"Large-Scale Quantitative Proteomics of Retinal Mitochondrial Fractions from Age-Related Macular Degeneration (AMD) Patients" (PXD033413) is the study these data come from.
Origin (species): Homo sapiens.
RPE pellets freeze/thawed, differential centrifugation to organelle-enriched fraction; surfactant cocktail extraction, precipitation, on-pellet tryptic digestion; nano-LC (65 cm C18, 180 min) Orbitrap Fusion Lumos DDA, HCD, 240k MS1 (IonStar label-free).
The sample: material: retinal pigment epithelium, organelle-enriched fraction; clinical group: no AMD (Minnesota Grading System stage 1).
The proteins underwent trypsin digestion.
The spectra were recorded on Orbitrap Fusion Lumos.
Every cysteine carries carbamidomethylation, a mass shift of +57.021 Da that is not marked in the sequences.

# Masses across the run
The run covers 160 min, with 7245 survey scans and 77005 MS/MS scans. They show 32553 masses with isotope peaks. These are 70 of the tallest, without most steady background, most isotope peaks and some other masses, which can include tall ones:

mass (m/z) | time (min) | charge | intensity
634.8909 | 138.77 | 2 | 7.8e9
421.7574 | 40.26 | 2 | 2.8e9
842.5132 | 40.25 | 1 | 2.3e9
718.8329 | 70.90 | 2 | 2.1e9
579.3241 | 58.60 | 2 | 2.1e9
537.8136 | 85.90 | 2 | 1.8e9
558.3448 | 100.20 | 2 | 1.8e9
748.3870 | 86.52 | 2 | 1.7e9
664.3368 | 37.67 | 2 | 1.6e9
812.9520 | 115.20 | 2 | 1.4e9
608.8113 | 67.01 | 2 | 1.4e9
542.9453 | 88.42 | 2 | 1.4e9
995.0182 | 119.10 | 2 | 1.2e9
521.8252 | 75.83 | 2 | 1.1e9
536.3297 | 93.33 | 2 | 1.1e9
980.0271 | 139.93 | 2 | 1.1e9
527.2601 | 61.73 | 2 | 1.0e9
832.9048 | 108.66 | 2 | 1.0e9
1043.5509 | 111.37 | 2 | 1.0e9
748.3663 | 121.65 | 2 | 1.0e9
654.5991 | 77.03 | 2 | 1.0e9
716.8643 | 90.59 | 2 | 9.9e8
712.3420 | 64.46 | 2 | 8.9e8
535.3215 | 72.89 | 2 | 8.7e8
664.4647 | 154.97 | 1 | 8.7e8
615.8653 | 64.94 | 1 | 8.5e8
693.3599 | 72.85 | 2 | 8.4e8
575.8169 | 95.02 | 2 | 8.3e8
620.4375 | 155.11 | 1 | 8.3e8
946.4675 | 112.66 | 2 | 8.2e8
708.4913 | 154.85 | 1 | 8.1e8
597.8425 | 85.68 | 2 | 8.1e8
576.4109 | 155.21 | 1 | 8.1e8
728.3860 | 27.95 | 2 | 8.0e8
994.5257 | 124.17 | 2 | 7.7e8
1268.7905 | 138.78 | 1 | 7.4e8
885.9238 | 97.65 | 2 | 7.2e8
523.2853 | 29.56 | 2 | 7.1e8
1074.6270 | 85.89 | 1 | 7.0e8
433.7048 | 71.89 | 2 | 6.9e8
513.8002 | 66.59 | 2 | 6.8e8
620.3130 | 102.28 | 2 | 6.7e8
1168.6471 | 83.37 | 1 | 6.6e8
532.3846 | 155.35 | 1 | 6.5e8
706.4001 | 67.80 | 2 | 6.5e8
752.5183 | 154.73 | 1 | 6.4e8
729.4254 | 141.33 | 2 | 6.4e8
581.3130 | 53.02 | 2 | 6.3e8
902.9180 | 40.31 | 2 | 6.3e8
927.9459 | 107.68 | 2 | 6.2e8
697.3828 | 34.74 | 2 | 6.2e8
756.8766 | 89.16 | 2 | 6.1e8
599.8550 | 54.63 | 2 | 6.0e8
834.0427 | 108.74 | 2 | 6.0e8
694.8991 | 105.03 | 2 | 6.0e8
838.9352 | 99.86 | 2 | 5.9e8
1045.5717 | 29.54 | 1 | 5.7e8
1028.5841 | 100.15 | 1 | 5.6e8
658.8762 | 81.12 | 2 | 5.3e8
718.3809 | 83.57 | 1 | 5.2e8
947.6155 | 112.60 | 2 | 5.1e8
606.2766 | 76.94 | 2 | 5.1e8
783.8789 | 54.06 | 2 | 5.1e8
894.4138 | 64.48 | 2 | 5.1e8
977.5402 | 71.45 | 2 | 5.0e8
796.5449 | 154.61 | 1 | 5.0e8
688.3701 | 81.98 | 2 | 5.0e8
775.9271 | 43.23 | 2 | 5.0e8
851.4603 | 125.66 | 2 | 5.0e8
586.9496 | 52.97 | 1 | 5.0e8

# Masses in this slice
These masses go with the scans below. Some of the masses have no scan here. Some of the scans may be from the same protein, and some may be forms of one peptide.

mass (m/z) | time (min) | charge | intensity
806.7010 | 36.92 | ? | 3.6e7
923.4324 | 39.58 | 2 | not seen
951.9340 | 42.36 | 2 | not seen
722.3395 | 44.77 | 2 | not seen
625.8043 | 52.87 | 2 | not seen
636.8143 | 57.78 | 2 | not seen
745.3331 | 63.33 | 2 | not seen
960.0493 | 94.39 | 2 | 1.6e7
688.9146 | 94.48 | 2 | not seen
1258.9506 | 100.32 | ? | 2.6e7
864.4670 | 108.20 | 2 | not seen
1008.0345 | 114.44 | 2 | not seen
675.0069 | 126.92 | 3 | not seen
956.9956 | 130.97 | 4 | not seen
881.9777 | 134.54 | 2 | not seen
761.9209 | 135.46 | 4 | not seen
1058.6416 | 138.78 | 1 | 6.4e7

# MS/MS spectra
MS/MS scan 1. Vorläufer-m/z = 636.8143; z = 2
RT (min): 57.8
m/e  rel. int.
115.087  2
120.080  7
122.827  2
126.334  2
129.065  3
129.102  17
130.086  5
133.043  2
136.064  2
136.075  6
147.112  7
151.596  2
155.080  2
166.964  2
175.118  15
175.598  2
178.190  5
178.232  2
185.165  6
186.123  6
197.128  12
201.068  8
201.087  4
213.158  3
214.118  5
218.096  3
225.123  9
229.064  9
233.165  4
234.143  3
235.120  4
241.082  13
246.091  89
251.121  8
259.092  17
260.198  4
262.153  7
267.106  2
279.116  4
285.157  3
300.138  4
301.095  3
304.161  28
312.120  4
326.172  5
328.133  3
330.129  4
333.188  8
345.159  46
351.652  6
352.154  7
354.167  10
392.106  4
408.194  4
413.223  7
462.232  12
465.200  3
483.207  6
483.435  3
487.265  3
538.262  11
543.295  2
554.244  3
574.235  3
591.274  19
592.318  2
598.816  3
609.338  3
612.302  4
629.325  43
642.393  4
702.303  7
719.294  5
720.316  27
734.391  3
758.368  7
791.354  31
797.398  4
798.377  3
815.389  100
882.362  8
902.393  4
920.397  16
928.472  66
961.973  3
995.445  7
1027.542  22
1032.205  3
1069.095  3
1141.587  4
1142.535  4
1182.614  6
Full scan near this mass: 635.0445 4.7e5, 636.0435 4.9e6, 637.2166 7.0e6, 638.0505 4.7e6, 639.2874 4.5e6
Suggested sequence: MNVIGEPIDER, probability 99%
Assigned peaks: y1 175.12, int(VI-CO) 185.17, int(NV-CO) 186.12, int(VI) 213.16, int(NV) 214.12, a2 218.10, b2-NH3 229.06, b2 246.09, y2 304.16, int(PID) 326.17, b3-NH3 328.13, b3 345.16, y7 2+ 408.19, y5-NH3 612.30, y5 629.33, y6 758.37, y7 815.39, y8 928.47, y9 1027.54, y10 1141.59

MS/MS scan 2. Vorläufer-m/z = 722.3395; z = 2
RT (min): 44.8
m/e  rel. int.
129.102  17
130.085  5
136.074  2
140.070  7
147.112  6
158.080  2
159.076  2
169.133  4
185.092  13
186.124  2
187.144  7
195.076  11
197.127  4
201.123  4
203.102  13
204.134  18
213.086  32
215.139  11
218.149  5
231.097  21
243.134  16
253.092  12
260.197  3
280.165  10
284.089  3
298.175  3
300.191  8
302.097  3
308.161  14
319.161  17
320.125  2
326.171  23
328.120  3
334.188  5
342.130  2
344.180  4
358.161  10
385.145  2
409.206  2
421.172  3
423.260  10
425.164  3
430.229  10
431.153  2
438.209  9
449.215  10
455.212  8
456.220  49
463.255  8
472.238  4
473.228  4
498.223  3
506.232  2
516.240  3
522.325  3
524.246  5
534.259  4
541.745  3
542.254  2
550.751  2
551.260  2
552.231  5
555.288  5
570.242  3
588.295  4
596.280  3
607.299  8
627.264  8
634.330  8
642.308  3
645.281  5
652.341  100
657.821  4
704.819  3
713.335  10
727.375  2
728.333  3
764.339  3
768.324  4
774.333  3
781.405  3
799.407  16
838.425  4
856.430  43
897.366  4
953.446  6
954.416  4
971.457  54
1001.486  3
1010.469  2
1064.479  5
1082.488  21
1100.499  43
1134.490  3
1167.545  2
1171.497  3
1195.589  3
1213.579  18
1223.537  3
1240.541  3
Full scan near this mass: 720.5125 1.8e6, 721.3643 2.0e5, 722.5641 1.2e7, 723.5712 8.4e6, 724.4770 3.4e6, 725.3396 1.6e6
Suggested sequence: ETLEDGFPVHDGK, probability 99%
Assigned peaks: y1-H2O 129.10, y1-NH3 130.09, y1 147.11, int(PV-CO) 169.13, y2-H2O 186.12, int(TL-CO) 187.14, int(PV) 197.13, a2 203.10, y2 204.13, b2-H2O 213.09, int(TL) 215.14, b2 231.10, int(LE) 243.13, int(HD) 253.09, int(EDG-H2O) 284.09, int(EDG) 302.10, y3 319.16, int(DGF) 320.13, b3-H2O 326.17, int(PVH) 334.19, b3 344.18, int(LED) 358.16, y4-H2O 438.21, int(PVHD) 449.22, b4-H2O 455.21, y4 456.22, b4 473.23, int(PVHDG) 506.23, y10-H2O 2+ 541.75, y10 2+ 550.75, y5 555.29, b5-H2O 570.24, y11 2+ 607.30, b6-H2O 627.26, y6-H2O 634.33, y6 652.34, y12 2+ 657.82, precursor-H2O 2+ 713.34, b7-H2O 774.33, y7-H2O 781.41, y7 799.41, y8-H2O 838.43, y8 856.43, y9-H2O 953.45, y9 971.46, y10-H2O 1082.49, y10 1100.50, y11 1213.58, b11 1240.54

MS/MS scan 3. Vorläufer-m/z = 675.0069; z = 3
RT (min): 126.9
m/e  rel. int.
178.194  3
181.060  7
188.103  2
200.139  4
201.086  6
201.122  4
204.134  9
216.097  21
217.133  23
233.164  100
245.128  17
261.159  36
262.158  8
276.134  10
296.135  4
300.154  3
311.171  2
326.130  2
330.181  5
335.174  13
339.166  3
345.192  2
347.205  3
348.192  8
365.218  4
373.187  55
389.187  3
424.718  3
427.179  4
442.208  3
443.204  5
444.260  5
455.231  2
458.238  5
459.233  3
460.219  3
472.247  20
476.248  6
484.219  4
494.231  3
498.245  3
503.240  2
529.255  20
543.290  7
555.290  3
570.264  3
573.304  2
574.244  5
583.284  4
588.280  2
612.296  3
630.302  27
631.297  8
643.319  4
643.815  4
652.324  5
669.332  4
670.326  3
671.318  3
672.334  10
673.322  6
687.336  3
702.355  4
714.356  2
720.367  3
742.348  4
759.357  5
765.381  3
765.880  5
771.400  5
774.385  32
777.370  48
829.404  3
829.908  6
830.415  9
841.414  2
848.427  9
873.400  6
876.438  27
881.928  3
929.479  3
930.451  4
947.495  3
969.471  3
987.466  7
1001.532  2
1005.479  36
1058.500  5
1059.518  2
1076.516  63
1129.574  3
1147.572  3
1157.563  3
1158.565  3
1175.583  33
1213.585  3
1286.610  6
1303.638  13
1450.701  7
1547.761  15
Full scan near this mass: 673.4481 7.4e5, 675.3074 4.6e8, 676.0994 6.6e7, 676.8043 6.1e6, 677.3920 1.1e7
Suggested sequence: FLSQPFQVAEVFTGHMGK, probability 99%
Assigned peaks: int(SQ-CO) 188.10, int(AE) 201.09, int(LS) 201.12, y2 204.13, int(SQ) 216.10, int(PF-CO) 217.13, a2 233.16, int(PF) 245.13, b2 261.16, int(FQ) 276.13, int(TGH) 296.14, int(VAE) 300.15, int(GHM) 326.13, b3-H2O 330.18, y3 335.17, b3 348.19, int(QPF) 373.19, y7 2+ 389.19, int(FTGH) 443.20, b4-H2O 458.24, int(SQPF) 460.22, b4 476.25, y9 2+ 503.24, y5 529.26, int(PFQVA) 543.29, b5-H2O 555.29, b5 573.30, y6-H2O 612.30, y6 630.30, y12-H2O 2+ 643.32, y12-NH3 2+ 643.82, y12 2+ 652.32, precursor-NH3 3+ 669.33, int(PFQVAE) 672.33, b6-H2O 702.36, b6 720.37, y7-H2O 759.36, y14-H2O 2+ 765.38, y14-H2O 2+ isotope 765.88, y14 2+ 774.39, y7 777.37, y15-H2O 2+ 829.40, y15-NH3 2+ 829.91, b7-H2O 830.42, b7 848.43, y8 876.44, y16 2+ 881.93, b8-H2O 929.48, b8 947.50, y9-H2O 987.47, y9 1005.48, y10-H2O 1058.50, y10 1076.52, b10-H2O 1129.57, b10 1147.57, y11-H2O 1157.56, y11-NH3 1158.57, y11 1175.58, y12-NH3 1286.61, y12 1303.64, y13 1450.70, y14 1547.76

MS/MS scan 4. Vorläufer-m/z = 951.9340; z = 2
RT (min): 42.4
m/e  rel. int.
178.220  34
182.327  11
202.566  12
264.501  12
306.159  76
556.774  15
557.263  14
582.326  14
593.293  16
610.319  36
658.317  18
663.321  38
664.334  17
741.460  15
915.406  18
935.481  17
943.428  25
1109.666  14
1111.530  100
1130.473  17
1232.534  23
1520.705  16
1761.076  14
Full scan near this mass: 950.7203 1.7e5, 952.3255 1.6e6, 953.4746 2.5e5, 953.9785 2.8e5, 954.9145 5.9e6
Relative to scan 2, this peptide measures about 459.19 Da heavier. Shifted by that mass: that scan's y2 to 663.32 (y6 here), y4 to 915.41 (y8 here), y6 to 1111.53 (y10 here).
Suggested sequence: ETLEDGFPVHDGKGDMR, probability 90%
Assigned peaks: y2 306.16, y12 2+ 658.32, y6 663.32, y8 915.41, precursor-NH3 2+ 943.43, y10 1111.53

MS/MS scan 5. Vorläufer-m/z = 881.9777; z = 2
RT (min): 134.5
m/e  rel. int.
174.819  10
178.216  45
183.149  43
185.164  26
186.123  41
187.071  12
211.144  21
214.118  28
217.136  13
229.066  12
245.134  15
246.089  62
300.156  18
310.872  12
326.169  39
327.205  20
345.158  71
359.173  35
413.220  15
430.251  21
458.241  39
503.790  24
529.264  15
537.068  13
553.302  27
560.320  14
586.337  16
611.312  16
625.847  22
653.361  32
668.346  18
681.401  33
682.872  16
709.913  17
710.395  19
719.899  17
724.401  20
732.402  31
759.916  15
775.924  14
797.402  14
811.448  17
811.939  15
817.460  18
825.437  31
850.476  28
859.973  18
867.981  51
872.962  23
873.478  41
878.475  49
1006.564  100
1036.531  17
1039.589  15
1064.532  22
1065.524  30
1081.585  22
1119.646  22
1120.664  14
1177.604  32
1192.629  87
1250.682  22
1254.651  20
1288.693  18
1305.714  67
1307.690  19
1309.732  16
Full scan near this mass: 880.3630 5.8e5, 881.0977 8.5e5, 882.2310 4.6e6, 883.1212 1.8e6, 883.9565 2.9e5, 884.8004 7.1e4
Suggested sequence: IMNVIGEPIDE[Dehydrated]RGPIK, probability 20%; else IMNVIGEPID[Dehydrated]ERGPIK, probability 5%
These differ only in where the modification sits.
Assigned peaks for the leading candidate: a2 217.14, b2 245.13, int(IGE) 300.16, int(PID) 326.17, int(NVI) 327.21, int(MNV) 345.16, b3 359.17, a4 430.25, b4 458.24, y9 2+ 503.79, b6-NH3 611.31, y12 2+ 653.36, y6 681.40, y14 2+ 759.92, y15 2+ 825.44, precursor-H2O 2+ 872.96, y9 1006.56, b10-H2O 1064.53, b10-NH3 1065.52, y11 1192.63, y12-NH3 1288.69, y12 1305.71

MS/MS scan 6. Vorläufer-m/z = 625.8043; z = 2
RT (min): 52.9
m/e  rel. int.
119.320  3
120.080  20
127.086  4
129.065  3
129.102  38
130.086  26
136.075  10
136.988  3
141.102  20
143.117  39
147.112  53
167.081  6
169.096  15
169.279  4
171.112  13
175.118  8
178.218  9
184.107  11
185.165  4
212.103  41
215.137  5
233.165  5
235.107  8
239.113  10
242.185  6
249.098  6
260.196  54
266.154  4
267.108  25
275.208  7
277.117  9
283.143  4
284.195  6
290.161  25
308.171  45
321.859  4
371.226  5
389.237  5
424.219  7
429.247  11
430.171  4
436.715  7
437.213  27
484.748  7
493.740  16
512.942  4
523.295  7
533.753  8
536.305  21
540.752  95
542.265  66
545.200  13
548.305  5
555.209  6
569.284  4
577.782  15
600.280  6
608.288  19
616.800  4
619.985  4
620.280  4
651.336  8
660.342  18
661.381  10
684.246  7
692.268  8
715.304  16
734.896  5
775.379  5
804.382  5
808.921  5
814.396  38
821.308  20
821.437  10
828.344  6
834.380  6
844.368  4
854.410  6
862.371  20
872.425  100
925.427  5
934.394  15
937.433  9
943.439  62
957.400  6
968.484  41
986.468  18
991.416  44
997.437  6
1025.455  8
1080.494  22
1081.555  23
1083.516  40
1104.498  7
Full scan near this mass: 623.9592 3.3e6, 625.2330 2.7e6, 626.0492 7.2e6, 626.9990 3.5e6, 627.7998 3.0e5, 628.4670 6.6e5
Suggested sequence: GIHEYDFEIK, probability 99%
Assigned peaks: F immonium 120.08, y1-H2O 129.10, y1-NH3 130.09, Y immonium 136.08, a2 143.12, y1 147.11, b2 171.11, int(HE-CO) 239.11, y2-H2O 242.19, int(HE-H2O) 249.10, y2 260.20, int(HE) 267.11, int(FE) 277.12, b3-H2O 290.16, b3 308.17, y3-H2O 371.23, y3 389.24, int(HEY) 430.17, b4 437.21, y4 536.31, y8 2+ 540.75, int(HEYD) 545.20, int(EYDF) 555.21, b5 600.28, precursor-H2O 2+ 616.80, y5 651.34, b6 715.30, y6 814.40, a7 834.38, b7-H2O 844.37, b7 862.37, y7-H2O 925.43, y7 943.44, b8 991.42, y8 1080.49, b9 1104.50

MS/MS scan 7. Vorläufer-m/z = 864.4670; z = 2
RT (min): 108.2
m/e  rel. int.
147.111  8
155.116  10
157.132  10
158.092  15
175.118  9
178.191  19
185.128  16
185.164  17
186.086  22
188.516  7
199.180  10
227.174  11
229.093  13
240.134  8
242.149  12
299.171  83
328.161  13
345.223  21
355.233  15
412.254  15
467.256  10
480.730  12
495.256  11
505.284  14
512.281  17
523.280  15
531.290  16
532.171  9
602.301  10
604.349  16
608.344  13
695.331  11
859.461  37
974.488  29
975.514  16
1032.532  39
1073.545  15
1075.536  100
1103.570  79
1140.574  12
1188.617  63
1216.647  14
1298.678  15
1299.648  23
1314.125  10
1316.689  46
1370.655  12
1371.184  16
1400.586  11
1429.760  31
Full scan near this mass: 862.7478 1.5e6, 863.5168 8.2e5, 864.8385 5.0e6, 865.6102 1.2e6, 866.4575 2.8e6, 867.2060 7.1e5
Suggested sequence: NALLQLTDSQIADVAR, probability 99%
Assigned peaks: int(AL-CO) 157.13, a2 158.09, y1 175.12, int(AL) 185.13, b2 186.09, int(LL-CO) 199.18, int(LL) 227.17, int(LQ) 242.15, b3 299.17, y3 345.22, int(LLQ) 355.23, b4 412.25, y5 531.29, y8 859.46, y9 974.49, y10 1075.54, y11 1188.62, y12-H2O 1298.68, y12-NH3 1299.65, y12 1316.69, y13 1429.76

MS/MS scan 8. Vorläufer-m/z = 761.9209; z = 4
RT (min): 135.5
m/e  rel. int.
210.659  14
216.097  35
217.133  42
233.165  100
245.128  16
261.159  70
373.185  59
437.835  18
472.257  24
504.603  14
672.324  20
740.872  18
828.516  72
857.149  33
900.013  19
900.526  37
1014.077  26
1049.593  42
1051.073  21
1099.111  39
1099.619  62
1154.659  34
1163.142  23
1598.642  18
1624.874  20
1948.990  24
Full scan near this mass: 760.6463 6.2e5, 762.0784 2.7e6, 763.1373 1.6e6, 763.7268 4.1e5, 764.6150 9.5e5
Against scan 3, the neutral mass is about 1021.66 Da heavier. Recurring here: scan 3's b2. Moved by the same mass, divided by the ion's charge: scan 3's y7 2+ to 900.01 (y16 2+ here), y9 2+ to 1014.08 (y18 2+ here), y12 2+ to 1163.14 (y21 2+ here).
Suggested sequence: FLSQPFQVAEVFTGHMGKLVPLKETIK, probability 90%
Assigned peaks: int(SQ) 216.10, int(PF-CO) 217.13, a2 233.17, int(PF) 245.13, b2 261.16, int(QPF) 373.19, int(PFQV) 472.26, y7 828.52, y23 3+ 857.15, y16 2+ 900.01, y18 2+ 1014.08, y19 2+ 1049.59, y20 2+ 1099.11, y20 2+ isotope 1099.62, y21-NH3 2+ 1154.66, y21 2+ 1163.14

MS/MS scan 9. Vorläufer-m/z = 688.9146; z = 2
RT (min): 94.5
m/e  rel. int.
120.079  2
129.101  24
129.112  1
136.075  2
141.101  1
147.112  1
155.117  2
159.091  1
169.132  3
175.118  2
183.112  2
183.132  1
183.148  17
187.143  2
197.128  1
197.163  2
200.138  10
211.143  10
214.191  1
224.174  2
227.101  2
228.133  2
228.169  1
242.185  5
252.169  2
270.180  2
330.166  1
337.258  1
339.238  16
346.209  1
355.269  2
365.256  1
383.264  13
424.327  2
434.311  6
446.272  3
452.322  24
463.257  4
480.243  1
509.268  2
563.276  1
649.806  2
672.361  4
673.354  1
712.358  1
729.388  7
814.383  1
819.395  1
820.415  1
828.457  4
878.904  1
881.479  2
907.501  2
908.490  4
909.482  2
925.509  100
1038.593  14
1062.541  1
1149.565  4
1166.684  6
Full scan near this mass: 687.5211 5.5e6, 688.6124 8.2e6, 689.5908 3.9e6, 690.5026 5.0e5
Suggested sequence: PIKIPVGPETLGR, probability 99%
Assigned peaks: R immonium 129.11, int(PV-CO) 169.13, y1 175.12, a2 183.15, int(PV) 197.13, b2 211.14, int(IK-CO) 214.19, int(PE) 227.10, int(IK) 242.19, b3 339.24, int(IKI) 355.27, a4 424.33, b4-H2O 434.31, y4 446.27, b4 452.32, y9 2+ 463.26, int(PVGPE) 480.24, y6 672.36, y7-NH3 712.36, y7 729.39, y8 828.46, y9-H2O 907.50, y9-NH3 908.49, y9 925.51, y10 1038.59, y11 1166.68

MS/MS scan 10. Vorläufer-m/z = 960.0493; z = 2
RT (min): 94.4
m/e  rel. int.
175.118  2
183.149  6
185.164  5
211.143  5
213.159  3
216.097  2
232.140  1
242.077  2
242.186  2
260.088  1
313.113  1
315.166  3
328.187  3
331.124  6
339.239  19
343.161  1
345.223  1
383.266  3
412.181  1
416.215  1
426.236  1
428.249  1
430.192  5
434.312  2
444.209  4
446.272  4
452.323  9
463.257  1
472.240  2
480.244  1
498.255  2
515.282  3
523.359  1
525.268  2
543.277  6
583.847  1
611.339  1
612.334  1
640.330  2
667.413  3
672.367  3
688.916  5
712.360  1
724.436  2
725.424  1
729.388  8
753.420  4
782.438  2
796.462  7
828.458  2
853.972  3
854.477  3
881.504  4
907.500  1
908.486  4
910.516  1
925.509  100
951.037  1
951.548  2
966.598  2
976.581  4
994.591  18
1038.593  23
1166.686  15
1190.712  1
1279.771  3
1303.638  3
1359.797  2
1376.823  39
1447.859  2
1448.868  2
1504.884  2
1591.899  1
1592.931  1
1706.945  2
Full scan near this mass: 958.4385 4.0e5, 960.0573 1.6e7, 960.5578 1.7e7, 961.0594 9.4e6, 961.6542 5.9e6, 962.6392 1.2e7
Relative to scan 9, this peptide measures about 542.27 Da heavier. Shared peaks include scan 9's y4, y6, y7, y8, y9, y9 2+, y10 and y11. Shifted by that mass: scan 9's b2 to 753.42 (b8 here), b3 to 881.50 (b9 here), b4 to 994.59 (b10 here).
Suggested sequence: VLDSGAPIKIPVGPETLGR, probability 99%
Assigned peaks: y1 175.12, int(PI-CO) 183.15, a2 185.16, int(PI) 211.14, b2 213.16, int(SGA) 216.10, y2 232.14, int(DSG-H2O) 242.08, int(IK) 242.19, int(DSG) 260.09, b3 328.19, int(DSGA) 331.12, int(PIK) 339.24, y3 345.22, y4 446.27, int(PIKI) 452.32, y9 2+ 463.26, b5 472.24, int(PVGPE) 480.24, int(PETLG) 498.26, a6 515.28, b6-H2O 525.27, b6 543.28, y11 2+ 583.85, a7 612.33, b7 640.33, y6 672.37, y13 2+ 688.92, y7-NH3 712.36, y14 2+ 724.44, y7 729.39, b8 753.42, y16 2+ 796.46, y8 828.46, y17 2+ 853.97, y17 2+ isotope 854.48, b9 881.50, y9-H2O 907.50, y9-NH3 908.49, y18 2+ 910.52, y9 925.51, precursor-H2O 2+ 951.04, a10 966.60, b10-H2O 976.58, b10 994.59, y10 1038.59, y11 1166.69, b12 1190.71, y12 1279.77, y13-NH3 1359.80, y13 1376.82, y14 1447.86, y14 isotope 1448.87, y15 1504.88, y17 1706.95

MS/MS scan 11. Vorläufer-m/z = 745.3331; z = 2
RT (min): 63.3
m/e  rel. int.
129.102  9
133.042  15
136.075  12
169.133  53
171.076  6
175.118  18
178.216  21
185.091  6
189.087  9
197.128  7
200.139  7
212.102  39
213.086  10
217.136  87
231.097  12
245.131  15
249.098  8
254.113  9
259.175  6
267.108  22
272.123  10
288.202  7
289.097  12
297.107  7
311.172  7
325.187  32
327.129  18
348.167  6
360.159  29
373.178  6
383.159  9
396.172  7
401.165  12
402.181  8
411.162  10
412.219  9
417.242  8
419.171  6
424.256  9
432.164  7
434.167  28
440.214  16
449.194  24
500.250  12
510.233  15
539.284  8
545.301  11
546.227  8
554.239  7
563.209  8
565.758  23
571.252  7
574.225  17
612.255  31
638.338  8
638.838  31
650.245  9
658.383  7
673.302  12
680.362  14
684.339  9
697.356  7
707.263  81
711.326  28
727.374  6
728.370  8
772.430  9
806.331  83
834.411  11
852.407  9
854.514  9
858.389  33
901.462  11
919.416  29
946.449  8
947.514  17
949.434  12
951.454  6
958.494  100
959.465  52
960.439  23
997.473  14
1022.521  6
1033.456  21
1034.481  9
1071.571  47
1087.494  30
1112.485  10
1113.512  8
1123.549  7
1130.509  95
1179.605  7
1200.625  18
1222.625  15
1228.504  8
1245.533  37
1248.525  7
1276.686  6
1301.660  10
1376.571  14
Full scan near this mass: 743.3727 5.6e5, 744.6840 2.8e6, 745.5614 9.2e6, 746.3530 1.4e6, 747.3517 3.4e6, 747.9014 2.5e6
Suggested sequence: IMDPNIVGSEHYD, probability 99%
Assigned peaks: Y immonium 136.08, a2 217.14, b2 245.13, y2 297.11, int(PNI) 325.19, int(DPN) 327.13, b3 360.16, int(GSEH) 411.16, int(PNIV) 424.26, y3 434.17, int(DPNI) 440.21, y4 563.21, y10 2+ 565.76, b5 571.25, y5 650.25, b6 684.34, y6 707.26, y7 806.33, y8 919.42, y9 1033.46, y10 1130.51, y11-NH3 1228.50, y11 1245.53, y12 1376.57

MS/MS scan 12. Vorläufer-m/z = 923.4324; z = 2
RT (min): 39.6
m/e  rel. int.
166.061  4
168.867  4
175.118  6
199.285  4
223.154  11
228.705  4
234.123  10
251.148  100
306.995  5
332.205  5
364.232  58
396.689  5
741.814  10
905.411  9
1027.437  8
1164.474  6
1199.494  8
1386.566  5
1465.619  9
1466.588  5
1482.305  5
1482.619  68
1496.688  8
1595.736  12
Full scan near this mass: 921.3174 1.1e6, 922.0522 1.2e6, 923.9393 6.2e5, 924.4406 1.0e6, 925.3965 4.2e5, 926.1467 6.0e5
Suggested sequence: LHIPWGDNSNQQHGDK, probability 90%
Assigned peaks: a2 223.15, b2 251.15, b3 364.23, y13 2+ 741.81, y9 1027.44, y11 1199.49, y13 1482.62

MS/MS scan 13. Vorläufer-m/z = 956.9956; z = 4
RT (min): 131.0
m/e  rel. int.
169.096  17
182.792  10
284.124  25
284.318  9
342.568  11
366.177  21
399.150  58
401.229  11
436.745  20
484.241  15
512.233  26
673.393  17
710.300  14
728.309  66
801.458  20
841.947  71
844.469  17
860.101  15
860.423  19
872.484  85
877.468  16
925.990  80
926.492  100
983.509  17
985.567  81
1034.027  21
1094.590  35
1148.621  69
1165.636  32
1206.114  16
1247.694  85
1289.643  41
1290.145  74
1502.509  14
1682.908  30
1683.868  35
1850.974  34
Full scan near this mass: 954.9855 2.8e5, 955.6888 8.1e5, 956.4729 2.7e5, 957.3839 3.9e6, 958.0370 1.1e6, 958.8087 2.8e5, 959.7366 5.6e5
Suggested sequence: KGSITSVQAIYVPADDLTDPAPATTFAHLD[Dehydrated]ATTVLSR, probability 15%; else KGSITSVQAIYVPADDLTDPAPATTFAHLDAT[Dehydrated]TVLSR, probability 5%; else KGSITSVQAIYVPADDLTDPAPATTFAHLDATT[Dehydrated]VLSR, probability 5%; else KGSITSVQAIYVPADDLTDPAPATTFAHLDATTVLS[Dehydrated]R, probability 5%
These differ only in where the modification sits.
Assigned peaks for the leading candidate: b2-NH3 169.10, int(PAD) 284.12, int(PADD) 399.15, b8 2+ 401.23, b9 2+ 436.75, int(PADDL) 512.23, b7 673.39, b8 801.46, y16 2+ 841.95, y8 844.47, y25 3+ 860.10, b9 872.48, y17 2+ 877.47, y18 2+ 925.99, y18 2+ isotope 926.49, y19 2+ 983.51, b10 985.57, y20 2+ 1034.03, y10 1094.59, b11 1148.62, y11 1165.64, b12 1247.69, y25 2+ 1289.64, y25 2+ isotope 1290.15, y16 1682.91, y18 1850.97

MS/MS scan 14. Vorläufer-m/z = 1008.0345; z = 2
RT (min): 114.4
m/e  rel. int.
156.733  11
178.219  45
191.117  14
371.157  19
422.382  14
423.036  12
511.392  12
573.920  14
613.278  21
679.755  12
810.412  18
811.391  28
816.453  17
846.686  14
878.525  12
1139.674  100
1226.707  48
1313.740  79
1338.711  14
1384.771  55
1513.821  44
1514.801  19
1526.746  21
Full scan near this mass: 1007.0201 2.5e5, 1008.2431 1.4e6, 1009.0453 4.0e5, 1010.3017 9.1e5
Suggested sequence: ETSALEASSPLLTGQILER, probability 90%
Assigned peaks: b4-H2O 371.16, b6-H2O 613.28, y7 816.45, y10 1139.67, y11 1226.71, y12 1313.74, y13 1384.77, y14 1513.82

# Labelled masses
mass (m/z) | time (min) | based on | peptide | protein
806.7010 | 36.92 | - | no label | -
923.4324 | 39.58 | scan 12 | LHIPWGDNSNQQHGDK | GNA13
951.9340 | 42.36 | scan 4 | ETLEDGFPVHDGKGDMR | HMOX2
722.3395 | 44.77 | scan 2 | ETLEDGFPVHDGK | HMOX2
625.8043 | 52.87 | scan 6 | GIHEYDFEIK | GNA13
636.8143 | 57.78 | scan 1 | MNVIGEPIDER | ATP5F1B
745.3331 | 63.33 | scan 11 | IMDPNIVGSEHYD | ATP5F1B
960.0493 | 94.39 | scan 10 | VLDSGAPIKIPVGPETLGR | ATP5F1B
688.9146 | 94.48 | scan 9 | PIKIPVGPETLGR | ATP5F1B
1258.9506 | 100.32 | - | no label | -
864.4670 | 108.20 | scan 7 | NALLQLTDSQIADVAR | SNRNP200
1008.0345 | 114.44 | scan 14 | ETSALEASSPLLTGQILER | COG2
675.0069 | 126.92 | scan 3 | FLSQPFQVAEVFTGHMGK | ATP5F1B
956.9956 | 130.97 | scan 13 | KGSITSVQAIYVPADDLTDPAPATTFAHLD[Dehydrated]ATTVLSR (only a guess) | ATP5F1B, if the peptide is right
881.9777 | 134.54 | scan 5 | IMNVIGEPIDE[Dehydrated]RGPIK (only a guess) | ATP5F1B, if the peptide is right
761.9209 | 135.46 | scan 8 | FLSQPFQVAEVFTGHMGKLVPLKETIK | ATP5F1B
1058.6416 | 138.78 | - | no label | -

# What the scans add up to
- Scans 1, 3, 8, 9, 10 and 11: 6 peptides of ATP synthase F(1) complex subunit beta, mitochondrial (ATP5F1B, P06576). These scans cover residues 125-143, 145-155, 407-419 and 463-489 of its 529 residues. Scans 5 and 13 may belong here too.
- Scans 2 and 4: 2 peptides of Heme oxygenase 2 (HMOX2, P30519). These scans cover residues 247-263 of its 316 residues.
- Scans 6 and 12: 2 peptides of Guanine nucleotide-binding protein subunit alpha-13 (GNA13, Q14344). These scans cover residues 106-121 and 205-214 of its 377 residues.